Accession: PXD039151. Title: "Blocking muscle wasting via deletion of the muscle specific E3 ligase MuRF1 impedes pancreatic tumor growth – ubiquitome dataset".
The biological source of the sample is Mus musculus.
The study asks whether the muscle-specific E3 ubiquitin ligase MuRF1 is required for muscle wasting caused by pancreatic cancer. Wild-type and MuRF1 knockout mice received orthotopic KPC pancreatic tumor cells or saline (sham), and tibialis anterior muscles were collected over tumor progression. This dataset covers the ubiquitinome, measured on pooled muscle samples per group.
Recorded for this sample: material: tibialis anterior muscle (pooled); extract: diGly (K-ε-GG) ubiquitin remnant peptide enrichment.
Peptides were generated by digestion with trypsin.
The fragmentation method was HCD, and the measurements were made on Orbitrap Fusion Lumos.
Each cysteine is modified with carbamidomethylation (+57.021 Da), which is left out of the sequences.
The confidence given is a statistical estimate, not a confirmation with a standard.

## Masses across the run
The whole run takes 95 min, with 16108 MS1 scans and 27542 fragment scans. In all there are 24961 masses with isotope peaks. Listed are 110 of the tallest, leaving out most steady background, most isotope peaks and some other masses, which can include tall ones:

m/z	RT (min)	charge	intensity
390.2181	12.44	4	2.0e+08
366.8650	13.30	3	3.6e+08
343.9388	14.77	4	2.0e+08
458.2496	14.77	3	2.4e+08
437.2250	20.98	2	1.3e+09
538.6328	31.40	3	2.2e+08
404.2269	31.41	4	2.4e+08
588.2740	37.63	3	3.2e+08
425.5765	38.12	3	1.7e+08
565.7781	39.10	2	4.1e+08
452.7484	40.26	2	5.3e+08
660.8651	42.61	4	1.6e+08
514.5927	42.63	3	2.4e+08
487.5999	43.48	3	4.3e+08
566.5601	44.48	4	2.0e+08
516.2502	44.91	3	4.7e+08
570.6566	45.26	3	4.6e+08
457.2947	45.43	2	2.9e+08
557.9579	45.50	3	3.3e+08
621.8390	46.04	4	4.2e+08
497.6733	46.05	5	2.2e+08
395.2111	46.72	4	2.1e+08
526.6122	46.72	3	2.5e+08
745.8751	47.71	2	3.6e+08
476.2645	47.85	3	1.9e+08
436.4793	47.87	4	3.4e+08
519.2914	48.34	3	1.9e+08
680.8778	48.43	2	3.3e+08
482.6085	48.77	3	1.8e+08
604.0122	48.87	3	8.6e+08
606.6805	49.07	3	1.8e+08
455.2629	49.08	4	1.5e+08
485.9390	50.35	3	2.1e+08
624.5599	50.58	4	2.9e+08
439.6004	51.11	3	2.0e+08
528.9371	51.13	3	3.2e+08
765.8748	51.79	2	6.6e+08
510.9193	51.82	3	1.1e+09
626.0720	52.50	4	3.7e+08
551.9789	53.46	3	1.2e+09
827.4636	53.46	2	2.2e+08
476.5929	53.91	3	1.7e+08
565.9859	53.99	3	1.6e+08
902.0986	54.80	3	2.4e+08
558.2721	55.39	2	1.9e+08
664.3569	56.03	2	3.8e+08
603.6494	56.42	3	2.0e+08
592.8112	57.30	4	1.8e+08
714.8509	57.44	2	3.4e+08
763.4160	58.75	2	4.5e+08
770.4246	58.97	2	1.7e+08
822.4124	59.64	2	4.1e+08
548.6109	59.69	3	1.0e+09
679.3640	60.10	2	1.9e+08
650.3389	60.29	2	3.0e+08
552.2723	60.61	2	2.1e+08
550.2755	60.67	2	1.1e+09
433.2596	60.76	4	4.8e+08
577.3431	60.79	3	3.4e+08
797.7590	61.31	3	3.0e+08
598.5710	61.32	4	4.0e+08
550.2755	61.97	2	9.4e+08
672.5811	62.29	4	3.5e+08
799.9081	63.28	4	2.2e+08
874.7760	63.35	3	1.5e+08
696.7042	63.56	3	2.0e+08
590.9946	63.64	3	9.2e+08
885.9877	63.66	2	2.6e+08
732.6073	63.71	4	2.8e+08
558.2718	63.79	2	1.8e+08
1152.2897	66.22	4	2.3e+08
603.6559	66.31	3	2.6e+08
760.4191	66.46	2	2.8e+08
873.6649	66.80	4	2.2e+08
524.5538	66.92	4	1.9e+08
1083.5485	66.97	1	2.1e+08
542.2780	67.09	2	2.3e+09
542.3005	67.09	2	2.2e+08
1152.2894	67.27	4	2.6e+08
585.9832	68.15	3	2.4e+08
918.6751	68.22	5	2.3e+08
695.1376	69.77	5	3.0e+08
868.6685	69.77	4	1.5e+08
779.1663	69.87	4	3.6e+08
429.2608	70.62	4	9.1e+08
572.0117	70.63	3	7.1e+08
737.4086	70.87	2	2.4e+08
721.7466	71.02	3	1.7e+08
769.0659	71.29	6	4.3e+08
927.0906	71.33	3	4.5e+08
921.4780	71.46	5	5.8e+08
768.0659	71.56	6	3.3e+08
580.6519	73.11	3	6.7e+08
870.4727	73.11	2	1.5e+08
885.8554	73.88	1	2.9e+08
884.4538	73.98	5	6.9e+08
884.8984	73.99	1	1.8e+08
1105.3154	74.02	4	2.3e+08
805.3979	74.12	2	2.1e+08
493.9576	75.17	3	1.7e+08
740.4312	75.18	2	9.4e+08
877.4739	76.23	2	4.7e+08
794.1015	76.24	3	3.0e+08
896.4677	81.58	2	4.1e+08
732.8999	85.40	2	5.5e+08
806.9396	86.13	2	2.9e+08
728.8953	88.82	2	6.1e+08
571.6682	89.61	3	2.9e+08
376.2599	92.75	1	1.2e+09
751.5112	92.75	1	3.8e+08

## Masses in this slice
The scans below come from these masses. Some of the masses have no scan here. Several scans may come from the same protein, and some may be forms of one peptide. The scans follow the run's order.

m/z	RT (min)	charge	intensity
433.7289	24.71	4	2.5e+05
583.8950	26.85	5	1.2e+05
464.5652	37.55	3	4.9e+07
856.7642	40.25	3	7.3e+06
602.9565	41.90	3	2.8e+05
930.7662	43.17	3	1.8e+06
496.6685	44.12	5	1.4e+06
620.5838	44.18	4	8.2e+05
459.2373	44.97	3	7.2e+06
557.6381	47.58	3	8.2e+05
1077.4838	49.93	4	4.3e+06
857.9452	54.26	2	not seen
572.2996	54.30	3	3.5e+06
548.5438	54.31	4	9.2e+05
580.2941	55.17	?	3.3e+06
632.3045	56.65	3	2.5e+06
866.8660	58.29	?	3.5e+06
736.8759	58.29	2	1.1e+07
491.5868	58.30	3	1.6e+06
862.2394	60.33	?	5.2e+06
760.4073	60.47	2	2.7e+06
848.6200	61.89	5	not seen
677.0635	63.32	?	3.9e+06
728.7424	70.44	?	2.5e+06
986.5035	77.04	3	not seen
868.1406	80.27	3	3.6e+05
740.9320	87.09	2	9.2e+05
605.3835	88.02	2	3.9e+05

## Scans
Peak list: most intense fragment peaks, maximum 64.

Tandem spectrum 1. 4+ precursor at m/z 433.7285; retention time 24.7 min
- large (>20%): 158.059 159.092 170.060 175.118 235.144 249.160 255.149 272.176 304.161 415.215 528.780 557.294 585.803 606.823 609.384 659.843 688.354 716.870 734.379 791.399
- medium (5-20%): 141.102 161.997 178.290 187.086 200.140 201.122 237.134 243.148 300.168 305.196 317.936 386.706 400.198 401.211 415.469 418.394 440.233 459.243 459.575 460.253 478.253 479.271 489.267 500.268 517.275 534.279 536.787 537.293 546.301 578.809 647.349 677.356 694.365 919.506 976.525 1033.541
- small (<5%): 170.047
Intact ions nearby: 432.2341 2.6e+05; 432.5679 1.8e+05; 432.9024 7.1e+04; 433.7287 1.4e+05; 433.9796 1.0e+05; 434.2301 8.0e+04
Interpreted peaks:
m/z 159.09: imm. W
m/z 272.18: a2
m/z 585.80: y8 2+
m/z 304.16: y2
m/z 791.40: y6
m/z 716.87: y10 2+
m/z 734.38: y5
m/z 175.12: y1
m/z 546.30: y3
m/z 1033.54: y7
m/z 534.28: b8-H2O 2+
m/z 300.17: b2
m/z 478.25: y10 3+
m/z 479.27: VHK[GG] internal
m/z 647.35: y4
m/z 517.28: y7 2+
m/z 400.20: YVH internal
First choice: WIYVHK[GG]GSTK[GG]ER, fairly high, 90%
Source protein: F-box only protein 32 (Fbxo32, Q9CPU7)

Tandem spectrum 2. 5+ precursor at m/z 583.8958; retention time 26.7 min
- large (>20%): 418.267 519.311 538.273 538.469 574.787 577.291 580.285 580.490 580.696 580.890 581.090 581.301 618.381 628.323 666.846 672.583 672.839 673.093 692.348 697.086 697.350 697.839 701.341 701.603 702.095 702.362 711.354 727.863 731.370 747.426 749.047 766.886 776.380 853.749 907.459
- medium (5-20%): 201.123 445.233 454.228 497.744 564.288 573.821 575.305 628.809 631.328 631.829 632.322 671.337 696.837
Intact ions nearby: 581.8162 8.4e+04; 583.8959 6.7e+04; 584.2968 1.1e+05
Interpreted peaks: no assignments
First choice: unassigned

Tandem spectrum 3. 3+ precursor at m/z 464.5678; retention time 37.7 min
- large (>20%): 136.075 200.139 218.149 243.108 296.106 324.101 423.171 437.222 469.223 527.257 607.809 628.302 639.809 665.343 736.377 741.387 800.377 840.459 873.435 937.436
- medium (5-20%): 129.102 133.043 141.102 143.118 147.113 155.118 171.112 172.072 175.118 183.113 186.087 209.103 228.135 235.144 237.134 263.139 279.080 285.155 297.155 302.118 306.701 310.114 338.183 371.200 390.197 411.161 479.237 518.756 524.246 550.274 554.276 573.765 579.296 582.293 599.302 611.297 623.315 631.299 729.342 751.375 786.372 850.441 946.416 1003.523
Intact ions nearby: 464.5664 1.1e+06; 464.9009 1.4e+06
Interpreted peaks:
m/z 469.22: y3
m/z 639.81: y11 2+
m/z 873.44: y7-CH4SO
m/z 607.81: y11-CH4SO 2+
m/z 937.44: y7
m/z 736.38: y6-CH4SO
m/z 243.11: GNA internal
m/z 800.38: y6
m/z 136.08: imm. Y
m/z 665.34: y5-CH4SO
m/z 171.11: b2
m/z 729.34: y5
m/z 611.30: y10 2+
m/z 175.12: y1
m/z 518.76: y8 2+
m/z 143.12: a2
m/z 579.30: y10-CH4SO 2+
m/z 554.28: y9 2+
m/z 285.16: b3
m/z 338.18: y2
m/z 631.30: y11-NH3 2+
First choice: LGNAVHAM[Oxidation]IMYR, medium, 65%; or LGNAVHAMIM[Oxidation]YR, very low, 35%
Source protein: Carnitine O-palmitoyltransferase 1, muscle isoform (Cpt1b, Q924X2)
Likely also present: NICYVITHGDAK (3+, m/z 464.23): y1 147.11, y2 218.15, b2 228.14, y4 390.20, y5 527.26, y6 628.30, y7 741.39, y8 840.46, y9 1003.52

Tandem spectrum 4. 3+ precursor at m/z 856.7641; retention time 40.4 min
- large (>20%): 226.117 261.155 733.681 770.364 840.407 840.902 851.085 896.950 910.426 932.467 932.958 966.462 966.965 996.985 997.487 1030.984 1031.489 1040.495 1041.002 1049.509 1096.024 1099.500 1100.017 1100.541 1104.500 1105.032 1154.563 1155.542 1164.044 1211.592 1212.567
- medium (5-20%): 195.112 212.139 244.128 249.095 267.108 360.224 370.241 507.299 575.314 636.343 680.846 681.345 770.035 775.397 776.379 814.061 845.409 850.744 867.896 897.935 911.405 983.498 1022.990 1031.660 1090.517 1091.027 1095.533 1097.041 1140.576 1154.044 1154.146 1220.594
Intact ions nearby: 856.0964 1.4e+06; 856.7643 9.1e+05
Interpreted peaks: no assignments
First choice: no peptide assigned

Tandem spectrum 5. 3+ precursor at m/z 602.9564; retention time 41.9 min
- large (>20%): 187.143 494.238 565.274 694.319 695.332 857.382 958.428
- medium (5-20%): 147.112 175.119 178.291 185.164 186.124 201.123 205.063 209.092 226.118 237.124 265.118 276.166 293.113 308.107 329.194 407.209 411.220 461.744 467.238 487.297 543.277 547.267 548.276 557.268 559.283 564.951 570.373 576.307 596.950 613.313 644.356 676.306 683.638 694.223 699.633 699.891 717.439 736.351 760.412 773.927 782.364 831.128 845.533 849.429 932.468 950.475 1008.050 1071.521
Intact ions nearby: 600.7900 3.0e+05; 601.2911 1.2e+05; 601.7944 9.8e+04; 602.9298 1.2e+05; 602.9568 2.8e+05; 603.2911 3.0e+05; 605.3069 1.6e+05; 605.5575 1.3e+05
Interpreted peaks:
m/z 694.32: y6
m/z 565.27: y5
m/z 857.38: y7
m/z 958.43: y8
m/z 494.24: y4
m/z 782.36: y13 2+
m/z 226.12: b2-H2O
m/z 849.43: b7
m/z 950.48: b8
m/z 175.12: y1
m/z 736.35: b6
m/z 237.12: TY-CO internal
m/z 265.12: TY internal
m/z 1071.52: y9
m/z 276.17: y2
m/z 293.11: YE internal
m/z 407.21: y3
m/z 932.47: b8-H2O
m/z 676.31: y6-H2O
m/z 186.12: KG internal
m/z 557.27: b9 2+
m/z 596.95: p-H2O 3+
m/z 547.27: y5-H2O
m/z 308.11: FC internal
m/z 576.31: b5
m/z 559.28: b5-NH3
First choice: DKGKFCLTYEASMTR, high, 99%
Source protein: Carnitine O-palmitoyltransferase 1, muscle isoform (Cpt1b, Q924X2)

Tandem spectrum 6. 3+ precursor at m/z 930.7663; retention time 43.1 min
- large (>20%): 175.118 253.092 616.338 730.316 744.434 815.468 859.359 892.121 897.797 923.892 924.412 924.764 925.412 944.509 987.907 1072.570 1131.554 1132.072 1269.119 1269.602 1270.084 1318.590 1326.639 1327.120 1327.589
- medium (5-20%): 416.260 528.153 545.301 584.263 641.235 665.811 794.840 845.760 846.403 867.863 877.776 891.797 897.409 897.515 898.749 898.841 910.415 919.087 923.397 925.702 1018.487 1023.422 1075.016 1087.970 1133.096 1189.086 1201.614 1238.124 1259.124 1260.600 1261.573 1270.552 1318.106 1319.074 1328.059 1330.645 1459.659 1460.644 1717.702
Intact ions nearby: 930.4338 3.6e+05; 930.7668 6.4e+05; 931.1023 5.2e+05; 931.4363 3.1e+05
Interpreted peaks: no assignments
First choice: no confident match
Some peaks fit a peptide that may have been co-isolated: HDCDLLREQYEEEQEAKAELQR (3+, m/z 930.43): y1 175.12, b2 253.09, y3 416.26, b4 528.15, y4 545.30, y5 616.34, b5 641.24, y6 744.43, y7 815.47, b7 910.42, y9 1072.57, y10 1201.61, b13 1717.70

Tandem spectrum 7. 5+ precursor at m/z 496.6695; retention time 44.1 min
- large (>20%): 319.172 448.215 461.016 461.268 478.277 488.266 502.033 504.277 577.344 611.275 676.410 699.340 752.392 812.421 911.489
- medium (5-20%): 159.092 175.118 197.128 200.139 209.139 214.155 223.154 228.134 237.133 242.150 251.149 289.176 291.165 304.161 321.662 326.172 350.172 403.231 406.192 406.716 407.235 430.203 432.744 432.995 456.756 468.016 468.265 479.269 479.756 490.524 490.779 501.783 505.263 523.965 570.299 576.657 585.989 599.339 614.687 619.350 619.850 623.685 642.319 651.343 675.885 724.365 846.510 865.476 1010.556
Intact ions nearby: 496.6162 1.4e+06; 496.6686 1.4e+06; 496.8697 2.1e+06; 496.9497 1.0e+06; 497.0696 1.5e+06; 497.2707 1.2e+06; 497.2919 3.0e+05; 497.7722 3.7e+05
Interpreted peaks:
m/z 448.22: y4
m/z 611.28: y5
m/z 319.17: y3
m/z 209.14: a2
m/z 237.13: b2
m/z 505.26: y8 2+
m/z 623.69: b15 3+
m/z 430.20: y4-H2O
m/z 407.24: b4
m/z 175.12: y1
m/z 585.99: b14 3+
m/z 159.09: imm. W
m/z 570.30: b5
m/z 523.97: b13 3+
m/z 724.37: y6
First choice: HVAVYHKGRFFKVWLYEGSR, high, 99%
Source protein: Carnitine O-palmitoyltransferase 1, muscle isoform (Cpt1b, Q924X2)

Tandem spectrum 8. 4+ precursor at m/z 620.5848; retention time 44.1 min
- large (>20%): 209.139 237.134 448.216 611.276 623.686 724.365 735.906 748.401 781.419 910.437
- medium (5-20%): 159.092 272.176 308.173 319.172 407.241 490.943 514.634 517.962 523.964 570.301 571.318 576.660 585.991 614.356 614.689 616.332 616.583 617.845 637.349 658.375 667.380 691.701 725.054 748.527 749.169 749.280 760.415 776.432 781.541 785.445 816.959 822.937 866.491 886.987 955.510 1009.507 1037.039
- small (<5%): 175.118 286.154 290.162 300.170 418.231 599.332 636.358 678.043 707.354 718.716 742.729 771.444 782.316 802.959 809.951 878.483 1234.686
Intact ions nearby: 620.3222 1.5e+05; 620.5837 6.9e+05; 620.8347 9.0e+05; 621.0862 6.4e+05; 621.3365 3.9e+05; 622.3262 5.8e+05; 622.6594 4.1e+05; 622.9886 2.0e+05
Same neutral mass as scan 7, in a different charge state and at about the same time. Shared peaks include that scan's b13 3+, b14 3+, b15 3+, y1, y3, y4, y5 and y6.
Interpreted peaks:
m/z 611.28: y5
m/z 748.40: y18 3+
m/z 724.37: y6
m/z 209.14: a2
m/z 910.44: y7
m/z 237.13: b2
m/z 781.42: y19 3+
m/z 448.22: y4
m/z 735.91: b12 2+
m/z 623.69: b15 3+
m/z 886.99: y14 2+
m/z 319.17: y3
m/z 585.99: b14 3+
m/z 785.45: b13 2+
m/z 1009.51: y8
m/z 822.94: y13 2+
m/z 776.43: b13-H2O 2+
m/z 523.96: b13 3+
m/z 691.70: y16 3+
m/z 955.51: y15 2+
m/z 159.09: imm. W
m/z 570.30: b5
m/z 1037.04: y16 2+
m/z 272.18: WL-CO internal
m/z 616.58: p-NH3 4+ iso1
m/z 490.94: b12 3+
m/z 616.33: p-NH3 4+
m/z 637.35: y15 3+
m/z 407.24: b4
m/z 308.17: b3
m/z 290.16: b3-H2O
m/z 175.12: y1
m/z 286.15: VW internal
m/z 707.35: b6
m/z 878.48: b14 2+
m/z 678.04: b16 3+
m/z 418.23: b7 2+
m/z 300.17: WL internal
First choice: HVAVYHKGRFFKVWLYEGSR, high, 99%
Source protein: Carnitine O-palmitoyltransferase 1, muscle isoform (Cpt1b, Q924X2)

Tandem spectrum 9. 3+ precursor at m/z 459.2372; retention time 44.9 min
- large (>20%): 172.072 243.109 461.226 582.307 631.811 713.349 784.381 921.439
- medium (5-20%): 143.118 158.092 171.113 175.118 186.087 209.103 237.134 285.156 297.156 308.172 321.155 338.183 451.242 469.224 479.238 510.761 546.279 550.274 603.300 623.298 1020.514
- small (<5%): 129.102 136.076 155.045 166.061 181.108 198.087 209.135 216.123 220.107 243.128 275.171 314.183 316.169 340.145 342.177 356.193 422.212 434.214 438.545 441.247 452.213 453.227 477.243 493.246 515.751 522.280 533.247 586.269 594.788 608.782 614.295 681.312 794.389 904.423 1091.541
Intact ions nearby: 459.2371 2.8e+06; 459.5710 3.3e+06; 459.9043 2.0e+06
Interpreted peaks:
m/z 784.38: y6
m/z 921.44: y7
m/z 461.23: y7 2+
m/z 243.11: GNA internal
m/z 713.35: y5
m/z 631.81: y11 2+
m/z 172.07: GN internal
m/z 582.31: y4
m/z 469.22: y3
m/z 171.11: b2
m/z 175.12: y1
m/z 1020.51: y8
m/z 143.12: a2
m/z 209.10: HA internal
m/z 510.76: y8 2+
m/z 623.30: y11-NH3 2+
m/z 285.16: b3
m/z 603.30: y10 2+
m/z 546.28: y9 2+
m/z 186.09: NA internal
m/z 158.09: y1-NH3
m/z 237.13: VH internal
m/z 308.17: AVH internal
m/z 338.18: y2
m/z 321.16: y2-NH3
m/z 794.39: b8
m/z 136.08: imm. Y
m/z 342.18: GNAV internal
m/z 904.42: y7-NH3
m/z 181.11: HA-CO internal
m/z 1091.54: y9
m/z 453.23: HAMI internal
m/z 316.17: AMI internal
m/z 422.21: NAVH internal
m/z 594.79: y10-NH3 2+
m/z 340.15: HAM internal
m/z 356.19: b4
First choice: LGNAVHAMIMYR, high, 99%
Source protein: Carnitine O-palmitoyltransferase 1, muscle isoform (Cpt1b, Q924X2)

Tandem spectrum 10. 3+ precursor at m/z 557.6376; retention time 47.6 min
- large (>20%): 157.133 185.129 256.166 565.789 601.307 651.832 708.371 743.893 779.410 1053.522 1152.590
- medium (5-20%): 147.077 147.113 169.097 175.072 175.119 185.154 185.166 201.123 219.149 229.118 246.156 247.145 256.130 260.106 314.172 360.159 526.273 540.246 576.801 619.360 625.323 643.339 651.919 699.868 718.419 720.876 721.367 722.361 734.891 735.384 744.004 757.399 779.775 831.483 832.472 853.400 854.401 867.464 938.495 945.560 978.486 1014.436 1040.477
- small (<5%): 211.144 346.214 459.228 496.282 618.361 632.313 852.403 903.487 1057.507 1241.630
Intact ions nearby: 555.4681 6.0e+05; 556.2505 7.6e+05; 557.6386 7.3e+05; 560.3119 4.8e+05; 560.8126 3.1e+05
Interpreted peaks:
m/z 743.89: y14 2+
m/z 651.83: y12 2+
m/z 779.41: y15 2+
m/z 708.37: y13 2+
m/z 601.31: y11 2+
m/z 185.13: b2
m/z 256.17: b3
m/z 565.79: y10 2+
m/z 157.13: a2
m/z 246.16: y2
m/z 201.12: VE-CO internal
m/z 699.87: y13-NH3 2+
m/z 175.12: y1
m/z 735.38: y14-NH3 2+
m/z 734.89: y14-H2O 2+
m/z 229.12: VE internal
m/z 632.31: y5
First choice: LAALTAGGRVEWAEAR, high, 99%
Source protein: Carnitine O-palmitoyltransferase 1, muscle isoform (Cpt1b, Q924X2)

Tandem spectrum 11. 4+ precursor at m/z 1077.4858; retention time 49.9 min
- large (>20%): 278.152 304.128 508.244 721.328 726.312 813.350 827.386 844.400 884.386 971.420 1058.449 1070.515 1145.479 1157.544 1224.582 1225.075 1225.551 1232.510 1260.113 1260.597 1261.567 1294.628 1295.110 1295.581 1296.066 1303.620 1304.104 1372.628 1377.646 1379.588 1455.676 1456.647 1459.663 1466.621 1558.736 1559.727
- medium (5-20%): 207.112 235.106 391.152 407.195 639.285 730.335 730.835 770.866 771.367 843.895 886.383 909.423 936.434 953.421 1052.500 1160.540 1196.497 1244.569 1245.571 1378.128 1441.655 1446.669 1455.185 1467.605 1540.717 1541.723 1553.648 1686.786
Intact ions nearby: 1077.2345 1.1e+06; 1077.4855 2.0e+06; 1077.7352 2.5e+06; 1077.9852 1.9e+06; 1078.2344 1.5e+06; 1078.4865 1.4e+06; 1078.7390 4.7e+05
Interpreted peaks: no assignments
First choice: no reliable match

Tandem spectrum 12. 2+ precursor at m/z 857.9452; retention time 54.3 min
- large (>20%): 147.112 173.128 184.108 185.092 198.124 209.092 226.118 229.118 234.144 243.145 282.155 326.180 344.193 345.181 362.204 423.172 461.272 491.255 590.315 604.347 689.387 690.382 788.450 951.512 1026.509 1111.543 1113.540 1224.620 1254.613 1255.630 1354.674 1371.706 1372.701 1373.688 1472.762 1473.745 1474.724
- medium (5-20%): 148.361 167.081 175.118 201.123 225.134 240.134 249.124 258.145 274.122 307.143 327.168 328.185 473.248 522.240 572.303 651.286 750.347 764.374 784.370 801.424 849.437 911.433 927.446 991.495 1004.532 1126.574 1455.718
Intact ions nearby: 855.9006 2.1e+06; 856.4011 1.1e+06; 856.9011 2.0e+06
Interpreted peaks:
m/z 243.15: b2
m/z 344.19: b3
m/z 1111.54: y9
m/z 590.32: y5
m/z 226.12: b2-NH3
m/z 461.27: y4
m/z 689.39: y6
m/z 1372.70: y11 iso1
m/z 1472.76: y12
m/z 362.20: y3
m/z 234.14: y2
m/z 1371.71: y11
m/z 1224.62: y10
m/z 951.51: y8
m/z 345.18: y3-NH3
m/z 788.45: y7
m/z 147.11: y1
m/z 423.17: CYV internal
m/z 229.12: VE internal
m/z 491.26: b4
m/z 1026.51: b8
m/z 604.35: b5
m/z 326.18: b3-H2O
m/z 1254.61: b10
m/z 1354.67: y11-NH3
m/z 201.12: VE-CO internal
m/z 327.17: b3-NH3
m/z 849.44: p-NH3 2+
m/z 249.12: TF internal
m/z 764.37: b6
m/z 1455.72: y12-NH3
m/z 522.24: TFLC internal
m/z 225.13: b2-H2O
m/z 927.45: b7
m/z 274.12: LC internal
m/z 473.25: b4-H2O
m/z 328.19: VVE internal
m/z 572.30: y5-H2O
First choice: NKTFLCYVVEVQSK, high, 99%
Source protein: C->U-editing enzyme APOBEC-2 (Apobec2, Q9WV35)

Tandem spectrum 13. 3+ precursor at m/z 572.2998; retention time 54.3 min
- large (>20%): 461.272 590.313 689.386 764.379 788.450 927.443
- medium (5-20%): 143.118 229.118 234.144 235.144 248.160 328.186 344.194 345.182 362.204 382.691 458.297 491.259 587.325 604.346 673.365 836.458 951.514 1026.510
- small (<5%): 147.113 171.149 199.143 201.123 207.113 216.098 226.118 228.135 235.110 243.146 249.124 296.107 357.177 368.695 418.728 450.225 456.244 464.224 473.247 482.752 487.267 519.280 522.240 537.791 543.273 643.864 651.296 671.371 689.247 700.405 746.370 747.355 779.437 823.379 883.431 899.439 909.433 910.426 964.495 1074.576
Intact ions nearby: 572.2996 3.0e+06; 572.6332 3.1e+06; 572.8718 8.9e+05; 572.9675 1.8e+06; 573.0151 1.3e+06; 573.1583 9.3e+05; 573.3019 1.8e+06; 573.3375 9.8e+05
The same neutral mass as scan 12, in a different charge state and at about the same time. Recurring here: scan 12's y1, y2, y3, y4, y5, y6, y7 and y8.
Interpreted peaks:
m/z 689.39: y6
m/z 590.31: y5
m/z 788.45: y7
m/z 764.38: b6
m/z 927.44: b7
m/z 461.27: y4
m/z 604.35: b5
m/z 951.51: y8
m/z 362.20: y3
m/z 344.19: b3
m/z 229.12: VE internal
m/z 234.14: y2
m/z 1026.51: b8
m/z 345.18: y3-NH3
m/z 491.26: b4
m/z 382.69: b6 2+
m/z 328.19: VVE internal
m/z 587.33: b5-NH3
m/z 201.12: VE-CO internal
m/z 910.43: b7-NH3
m/z 243.15: b2
m/z 747.36: b6-NH3
m/z 171.15: VV-CO internal
m/z 249.12: TF internal
m/z 746.37: b6-H2O
m/z 228.14: VQ internal
m/z 909.43: b7-H2O
m/z 357.18: EVQ internal
m/z 456.24: VEVQ internal
m/z 522.24: TFLC internal
m/z 464.22: b7 2+
m/z 216.10: QS internal
m/z 147.11: y1
m/z 671.37: y6-H2O
m/z 226.12: b2-NH3
m/z 473.25: b4-H2O
m/z 199.14: VV internal
First choice: NKTFLCYVVEVQSK, high, 99%
Source protein: C->U-editing enzyme APOBEC-2 (Apobec2, Q9WV35)

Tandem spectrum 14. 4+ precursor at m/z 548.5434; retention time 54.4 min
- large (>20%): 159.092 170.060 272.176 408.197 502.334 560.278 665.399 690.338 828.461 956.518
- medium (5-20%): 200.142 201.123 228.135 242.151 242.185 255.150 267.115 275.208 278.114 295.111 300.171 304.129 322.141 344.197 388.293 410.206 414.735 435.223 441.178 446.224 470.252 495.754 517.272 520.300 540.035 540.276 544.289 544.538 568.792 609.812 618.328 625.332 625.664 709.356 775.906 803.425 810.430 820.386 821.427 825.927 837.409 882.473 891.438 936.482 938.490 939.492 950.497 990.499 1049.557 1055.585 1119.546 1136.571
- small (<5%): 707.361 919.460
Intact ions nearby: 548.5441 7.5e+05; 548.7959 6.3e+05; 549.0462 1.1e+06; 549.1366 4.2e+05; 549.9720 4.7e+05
Interpreted peaks:
m/z 828.46: y6
m/z 665.40: y5
m/z 159.09: imm. W
m/z 272.18: a2
m/z 560.28: b9-NH3 2+
m/z 502.33: y4
m/z 956.52: y7
m/z 939.49: y7-NH3
m/z 275.21: y2
m/z 1119.55: b9-NH3
m/z 544.29: p-NH3 4+
m/z 1136.57: b9
m/z 242.15: LQ internal
m/z 544.54: p-NH3 4+ iso1
m/z 568.79: b9 2+
m/z 882.47: y14 2+
m/z 891.44: b7-NH3
m/z 300.17: b2
m/z 470.25: y7-NH3 2+
m/z 990.50: b8-NH3
m/z 625.33: b5-NH3
m/z 446.22: b7-NH3 2+
m/z 388.29: y3
m/z 228.14: VQ internal
m/z 495.75: b8-NH3 2+
m/z 1055.59: y8
m/z 278.11: YN internal
m/z 441.18: YYN internal
m/z 517.27: y12 3+
m/z 242.19: IK internal
m/z 609.81: b10-NH3 2+
m/z 414.74: y6 2+
m/z 825.93: y13 2+
m/z 618.33: b10 2+
First choice: WLQLTHEVEVQYYNIKK, high, 99%
Source protein: Stromal interaction molecule 1 (Stim1, P70302)

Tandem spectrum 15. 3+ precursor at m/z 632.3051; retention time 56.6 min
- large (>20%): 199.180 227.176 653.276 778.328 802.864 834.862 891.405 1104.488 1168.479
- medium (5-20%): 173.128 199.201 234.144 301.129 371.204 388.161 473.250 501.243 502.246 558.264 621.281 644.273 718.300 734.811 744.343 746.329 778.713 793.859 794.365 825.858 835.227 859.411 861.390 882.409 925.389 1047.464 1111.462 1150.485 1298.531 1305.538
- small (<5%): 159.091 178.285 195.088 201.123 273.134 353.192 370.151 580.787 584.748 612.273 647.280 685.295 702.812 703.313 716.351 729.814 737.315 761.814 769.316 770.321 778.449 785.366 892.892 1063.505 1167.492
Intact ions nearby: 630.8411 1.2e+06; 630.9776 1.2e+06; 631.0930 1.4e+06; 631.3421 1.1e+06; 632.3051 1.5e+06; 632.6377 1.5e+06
Interpreted peaks:
m/z 199.18: a2
m/z 834.86: y13 2+
m/z 778.33: y12 2+
m/z 1168.48: y9
m/z 227.18: b2
m/z 802.86: y13-CH4SO 2+
m/z 653.28: y10 2+
m/z 1104.49: y9-CH4SO
m/z 891.41: y14 2+
m/z 825.86: y13-H2O 2+
m/z 734.81: y11 2+
m/z 371.20: y3
m/z 746.33: y12-CH4SO 2+
m/z 621.28: y10-CH4SO 2+
m/z 234.14: y2
m/z 859.41: y14-CH4SO 2+
m/z 502.25: y4
m/z 925.39: y7
m/z 501.24: LSYH internal
m/z 388.16: SYH internal
m/z 1111.46: y8
m/z 861.39: y7-CH4SO
m/z 1047.46: y8-CH4SO
m/z 301.13: YH internal
m/z 173.13: LS-CO internal
m/z 1150.49: y9-H2O
m/z 644.27: y10-H2O 2+
m/z 1305.54: y10
m/z 882.41: y14-H2O 2+
m/z 201.12: LS internal
m/z 159.09: imm. W
m/z 703.31: y11-CH4SO 2+ iso1
m/z 195.09: HG internal
m/z 702.81: y11-CH4SO 2+
m/z 769.32: y12-H2O 2+
m/z 584.75: y9 2+
m/z 370.15: SYH-H2O internal
m/z 273.13: YH-CO internal
m/z 353.19: y3-H2O
First choice: LLLSYHGWM[Oxidation]FEMHSK, medium, 80%; or LLLSYHGWMFEM[Oxidation]HSK, very low, 20%
Source protein: Carnitine O-palmitoyltransferase 1, muscle isoform (Cpt1b, Q924X2)

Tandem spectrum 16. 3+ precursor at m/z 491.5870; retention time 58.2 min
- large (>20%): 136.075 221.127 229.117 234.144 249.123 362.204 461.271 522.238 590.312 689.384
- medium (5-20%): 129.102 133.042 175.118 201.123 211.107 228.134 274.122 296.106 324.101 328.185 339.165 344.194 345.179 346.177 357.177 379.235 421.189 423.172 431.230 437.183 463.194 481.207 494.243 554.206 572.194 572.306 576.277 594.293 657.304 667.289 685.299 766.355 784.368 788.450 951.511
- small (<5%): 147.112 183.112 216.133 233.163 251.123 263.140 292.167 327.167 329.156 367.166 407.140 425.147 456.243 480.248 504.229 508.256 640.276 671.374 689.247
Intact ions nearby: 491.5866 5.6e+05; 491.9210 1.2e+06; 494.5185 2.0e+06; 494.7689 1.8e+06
Relative to scan 12, this peptide measures about 242.14 Da lighter. The peaks in common include that scan's y1, y2, y4, y5, y6, y7 and y8. Shifted by that mass: scan 12's b4 to 249.12 (b2 here), b5 to 362.20 (b3 here), b6 to 522.24 (b4 here), b7 to 685.30 (b5 here), b8 to 784.37 (b6 here).
Interpreted peaks:
m/z 689.38: y6
m/z 590.31: y5
m/z 136.08: imm. Y
m/z 461.27: y4
m/z 362.20: b3
m/z 221.13: a2
m/z 522.24: b4
m/z 249.12: b2
m/z 229.12: VE internal
m/z 234.14: y2
m/z 572.31: y5-H2O
m/z 345.18: y3-NH3
m/z 685.30: b5
m/z 344.19: b3-H2O
m/z 129.10: y1-H2O
m/z 274.12: LC internal
m/z 667.29: b5-H2O
m/z 201.12: VE-CO internal
m/z 788.45: y7
m/z 657.30: a5
m/z 228.13: VQ internal
m/z 784.37: b6
m/z 328.19: VVE internal
m/z 494.24: a4
m/z 437.18: LCY internal
m/z 324.10: CY internal
m/z 951.51: y8
m/z 766.36: b6-H2O
m/z 339.17: EVQ-H2O internal
m/z 421.19: FLC internal
m/z 296.11: CY-CO internal
m/z 423.17: CYV internal
m/z 211.11: VE-H2O internal
m/z 357.18: EVQ internal
m/z 133.04: imm. C(cam)
m/z 147.11: y1
m/z 263.14: YV internal
m/z 504.23: b4-H2O
m/z 216.13: y2-H2O
m/z 671.37: y6-H2O
m/z 456.24: VEVQ internal
First choice: TFLCYVVEVQSK, high, 99%
Source protein: C->U-editing enzyme APOBEC-2 (Apobec2, Q9WV35)

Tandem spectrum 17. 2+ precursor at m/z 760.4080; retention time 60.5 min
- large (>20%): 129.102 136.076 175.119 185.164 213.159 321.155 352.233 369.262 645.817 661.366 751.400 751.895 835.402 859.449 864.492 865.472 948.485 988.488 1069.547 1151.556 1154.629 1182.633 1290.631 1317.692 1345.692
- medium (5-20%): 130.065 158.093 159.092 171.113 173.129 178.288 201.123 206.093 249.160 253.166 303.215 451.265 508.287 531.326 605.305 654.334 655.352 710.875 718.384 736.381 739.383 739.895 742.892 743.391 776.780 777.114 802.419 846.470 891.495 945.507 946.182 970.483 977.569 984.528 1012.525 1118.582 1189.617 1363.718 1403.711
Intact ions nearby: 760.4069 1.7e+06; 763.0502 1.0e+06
Interpreted peaks:
m/z 1151.56: y9
m/z 859.45: y7
m/z 175.12: y1
m/z 136.08: imm. Y
m/z 1069.55: b9
m/z 1182.63: b10
m/z 988.49: y8
m/z 185.16: a2
m/z 321.16: y2-NH3
m/z 1290.63: y10-NH3
m/z 661.37: b5
m/z 1154.63: a10
m/z 751.90: p-NH3 2+
m/z 1345.69: b11
m/z 369.26: b3
m/z 1317.69: a11
m/z 645.82: y10-NH3 2+
m/z 213.16: b2
m/z 751.40: p-H2O 2+
m/z 352.23: b3-NH3
m/z 655.35: y5
m/z 1012.53: b8
m/z 984.53: a8
m/z 654.33: y10 2+
m/z 802.42: y6
m/z 158.09: y1-NH3
m/z 970.48: y8-H2O
m/z 508.29: y4
m/z 718.38: b6
m/z 1403.71: y11-NH3
m/z 710.88: y11 2+
m/z 171.11: GL internal
m/z 451.27: y3
First choice: VLRYEGFFGLYR, high, 99%
Source protein: Electrogenic aspartate/glutamate antiporter SLC25A12, mitochondrial (Slc25a12, Q8BH59) (or a close relative)

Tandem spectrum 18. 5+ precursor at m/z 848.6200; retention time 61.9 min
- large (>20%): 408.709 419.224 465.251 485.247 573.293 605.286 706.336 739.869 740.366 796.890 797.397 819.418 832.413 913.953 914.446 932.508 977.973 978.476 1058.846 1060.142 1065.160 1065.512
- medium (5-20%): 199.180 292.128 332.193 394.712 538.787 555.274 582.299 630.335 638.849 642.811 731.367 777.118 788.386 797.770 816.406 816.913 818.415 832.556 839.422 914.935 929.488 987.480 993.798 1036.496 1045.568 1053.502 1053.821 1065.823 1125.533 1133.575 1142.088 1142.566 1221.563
Interpreted peaks: no assignments
First choice: none found

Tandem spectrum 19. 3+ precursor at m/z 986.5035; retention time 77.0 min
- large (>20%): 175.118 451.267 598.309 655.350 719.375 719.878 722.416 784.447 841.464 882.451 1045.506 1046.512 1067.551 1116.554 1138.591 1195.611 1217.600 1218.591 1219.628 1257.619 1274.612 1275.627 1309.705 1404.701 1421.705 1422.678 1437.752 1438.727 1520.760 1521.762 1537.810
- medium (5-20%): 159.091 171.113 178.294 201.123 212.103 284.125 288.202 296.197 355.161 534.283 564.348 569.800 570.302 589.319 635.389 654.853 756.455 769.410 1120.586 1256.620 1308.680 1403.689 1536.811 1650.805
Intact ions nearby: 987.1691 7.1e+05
Interpreted peaks:
m/z 1274.61: y11
m/z 1046.51: y8 iso1
m/z 1045.51: y8
m/z 1421.71: y12
m/z 1195.61: b13
m/z 1116.55: y9
m/z 784.45: b8
m/z 882.45: y7
m/z 1437.75: b15
m/z 841.46: b9
m/z 598.31: b13 2+
m/z 1067.55: b11
m/z 1521.76: y13 iso1
m/z 719.88: b15 2+ iso1
m/z 1537.81: b16 iso1
m/z 451.27: y3
m/z 1217.60: y10
m/z 719.38: b15 2+
m/z 722.42: y6
m/z 1520.76: y13
m/z 175.12: y1
m/z 655.35: b14 2+ iso1
m/z 1138.59: b12
m/z 1257.62: y11-H2O iso1
m/z 288.20: y2
m/z 1536.81: b16
m/z 1256.62: y11-H2O
m/z 654.85: b14 2+
m/z 1308.68: b14
m/z 1120.59: b12-H2O
m/z 355.16: GPEA internal
m/z 635.39: y5
m/z 534.28: b11 2+
m/z 1403.69: y12-H2O
m/z 171.11: LG internal
m/z 212.10: GGP internal
m/z 569.80: b12 2+
m/z 564.35: y4
m/z 589.32: b13-H2O 2+
m/z 284.13: GPE internal
First choice: RLGFGGPVGPEAGLEVFGTAYCSALYLR, high, 99%
Source protein: Glycerol-3-phosphate phosphatase (Pgp, Q8CHP8)

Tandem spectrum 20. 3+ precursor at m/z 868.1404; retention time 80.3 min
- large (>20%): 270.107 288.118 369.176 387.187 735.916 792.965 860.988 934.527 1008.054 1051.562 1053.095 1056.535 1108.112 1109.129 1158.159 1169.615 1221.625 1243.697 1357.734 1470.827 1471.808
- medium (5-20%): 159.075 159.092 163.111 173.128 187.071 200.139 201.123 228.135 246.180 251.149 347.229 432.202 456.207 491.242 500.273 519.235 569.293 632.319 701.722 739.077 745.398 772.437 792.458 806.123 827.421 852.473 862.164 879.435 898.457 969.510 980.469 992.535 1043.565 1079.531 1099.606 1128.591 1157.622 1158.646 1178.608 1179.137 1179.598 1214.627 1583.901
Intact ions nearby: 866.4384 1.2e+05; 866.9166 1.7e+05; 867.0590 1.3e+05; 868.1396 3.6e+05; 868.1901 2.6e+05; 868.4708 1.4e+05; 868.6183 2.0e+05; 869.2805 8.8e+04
Interpreted peaks:
m/z 1051.56: y19 2+
m/z 1108.11: y20 2+
m/z 270.11: b3-H2O
m/z 369.18: b4-H2O
m/z 288.12: b3
m/z 860.99: y16 2+
m/z 1470.83: y14
m/z 934.53: y17 2+
m/z 1008.05: y18 2+
m/z 1169.62: b22-H2O 2+
m/z 1357.73: y13
m/z 387.19: b4
m/z 1243.70: y12
m/z 792.97: y15 2+ iso1
m/z 735.92: y14 2+
m/z 1583.90: y15
m/z 792.46: y15 2+
m/z 187.07: b2
m/z 159.08: a2
m/z 852.47: y16-NH3 2+
m/z 173.13: TV-CO internal
m/z 519.24: SFFH internal
m/z 1099.61: y20-NH3 2+
m/z 1178.61: b22 2+
m/z 251.15: HI internal
m/z 201.12: TV internal
m/z 347.23: y3
m/z 228.14: LN internal
m/z 246.18: y2
m/z 569.29: b6-H2O
m/z 432.20: FFH internal
m/z 500.27: b5
m/z 200.14: LN-CO internal
First choice: DATVLSFFHILNGAALRGEIETVK via the M+1 peak, high, 99%
Source protein: Leucine-rich PPR motif-containing protein, mitochondrial (Lrpprc, Q6PB66)

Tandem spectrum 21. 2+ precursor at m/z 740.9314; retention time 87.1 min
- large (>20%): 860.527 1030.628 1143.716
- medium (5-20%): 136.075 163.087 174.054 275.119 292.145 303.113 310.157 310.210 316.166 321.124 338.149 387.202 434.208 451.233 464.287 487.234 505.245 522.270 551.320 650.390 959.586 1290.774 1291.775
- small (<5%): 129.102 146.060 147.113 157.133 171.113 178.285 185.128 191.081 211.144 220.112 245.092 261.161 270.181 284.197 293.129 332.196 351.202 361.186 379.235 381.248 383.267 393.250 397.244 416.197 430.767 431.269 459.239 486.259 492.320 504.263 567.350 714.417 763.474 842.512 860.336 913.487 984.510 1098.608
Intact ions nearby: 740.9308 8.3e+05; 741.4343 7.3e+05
Interpreted peaks:
m/z 860.53: y8
m/z 1143.72: y11
m/z 1030.63: y10
m/z 959.59: y9
m/z 338.15: b2
m/z 451.23: b3
m/z 163.09: a1
m/z 551.32: y5
m/z 1291.78: y12 iso1
m/z 1290.77: y12
m/z 310.16: a2
m/z 310.21: VPL internal
m/z 522.27: b4
m/z 650.39: y6
m/z 464.29: y4
m/z 351.20: y3
m/z 504.26: b4-H2O
m/z 332.20: FLA internal
m/z 567.35: PLVSLG internal
m/z 431.27: FLAV internal
m/z 430.77: y8 2+
m/z 185.13: LA internal
m/z 211.14: PL internal
m/z 129.10: y1-H2O
m/z 261.16: FL internal
m/z 397.24: PLVS internal
m/z 842.51: y8-H2O
m/z 763.47: y7
m/z 171.11: AV internal
m/z 147.11: y1
m/z 284.20: LAV internal
m/z 381.25: LAVP internal
m/z 157.13: LA-CO internal
First choice: W[Trp->Kynurenin]FLAVPLVSLGFK, fairly high, 90%
Source protein: NADH dehydrogenase [ubiquinone] 1 alpha subcomplex subunit 9, mitochondrial (Ndufa9, Q9DC69)

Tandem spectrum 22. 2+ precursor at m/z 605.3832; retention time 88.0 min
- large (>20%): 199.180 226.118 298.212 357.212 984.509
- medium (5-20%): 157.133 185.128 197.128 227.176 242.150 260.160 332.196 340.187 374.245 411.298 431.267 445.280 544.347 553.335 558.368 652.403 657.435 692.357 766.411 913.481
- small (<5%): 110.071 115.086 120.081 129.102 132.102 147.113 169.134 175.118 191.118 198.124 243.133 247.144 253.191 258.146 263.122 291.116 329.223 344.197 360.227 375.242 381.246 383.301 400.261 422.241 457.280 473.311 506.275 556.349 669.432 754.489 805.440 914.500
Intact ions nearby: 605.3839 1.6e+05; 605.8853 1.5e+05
Interpreted peaks:
m/z 199.18: a2
m/z 227.18: b2
m/z 553.34: b6
m/z 652.40: b7
m/z 558.37: y5
m/z 657.44: y6
m/z 129.10: y1-H2O
m/z 258.15: y2-NH3
m/z 381.25: b4
m/z 329.22: y6 2+
m/z 147.11: y1
First choice: LIPGATVGLLQK, very low, 35%
Source protein: Integrin beta-6 (Itgb6, Q9Z0T9), if the peptide is right

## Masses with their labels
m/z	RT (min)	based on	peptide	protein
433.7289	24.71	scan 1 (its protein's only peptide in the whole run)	WIYVHK[GG]GSTK[GG]ER	Fbxo32 (rests on one peptide)
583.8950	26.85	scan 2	unknown	-
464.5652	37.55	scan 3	LGNAVHAM[Oxidation]IMYR (site uncertain)	Cpt1b
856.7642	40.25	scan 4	unknown	-
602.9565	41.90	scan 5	DKGKFCLTYEASMTR	Cpt1b
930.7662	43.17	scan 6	unknown	-
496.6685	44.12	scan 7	HVAVYHKGRFFKVWLYEGSR	Cpt1b
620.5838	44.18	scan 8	HVAVYHKGRFFKVWLYEGSR	Cpt1b
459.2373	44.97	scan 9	LGNAVHAMIMYR	Cpt1b
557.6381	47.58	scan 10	LAALTAGGRVEWAEAR	Cpt1b
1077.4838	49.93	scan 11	unknown	-
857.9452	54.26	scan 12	NKTFLCYVVEVQSK	Apobec2
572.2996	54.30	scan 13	NKTFLCYVVEVQSK	Apobec2
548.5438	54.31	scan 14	WLQLTHEVEVQYYNIKK	Stim1
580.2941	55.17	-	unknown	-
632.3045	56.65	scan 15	LLLSYHGWM[Oxidation]FEMHSK (site uncertain)	Cpt1b
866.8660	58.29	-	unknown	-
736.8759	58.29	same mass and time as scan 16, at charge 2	TFLCYVVEVQSK	Apobec2
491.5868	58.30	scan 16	TFLCYVVEVQSK	Apobec2
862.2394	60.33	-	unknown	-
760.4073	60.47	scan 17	VLRYEGFFGLYR	Slc25a12 (or a close relative)
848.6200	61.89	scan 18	unknown	-
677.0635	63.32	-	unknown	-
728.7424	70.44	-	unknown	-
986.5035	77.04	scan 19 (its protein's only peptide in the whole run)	RLGFGGPVGPEAGLEVFGTAYCSALYLR	Pgp (rests on one peptide)
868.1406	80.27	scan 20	DATVLSFFHILNGAALRGEIETVK via the M+1 peak	Lrpprc
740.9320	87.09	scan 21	W[Trp->Kynurenin]FLAVPLVSLGFK	Ndufa9
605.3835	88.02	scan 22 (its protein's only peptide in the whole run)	LIPGATVGLLQK (only a guess)	Itgb6, if the peptide is right (rests on one peptide)

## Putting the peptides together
- Scans 3, 5, 7, 8, 9, 10 and 15: 5 peptides of Carnitine O-palmitoyltransferase 1, muscle isoform (Cpt1b, Q924X2). These scans cover residues 130-144, 274-285, 334-353, 381-396 and 581-595 of its 772 residues.
- Scans 12, 13 and 16: 2 peptides of C->U-editing enzyme APOBEC-2 (Apobec2, Q9WV35). These scans cover residues 66-79 of its 224 residues.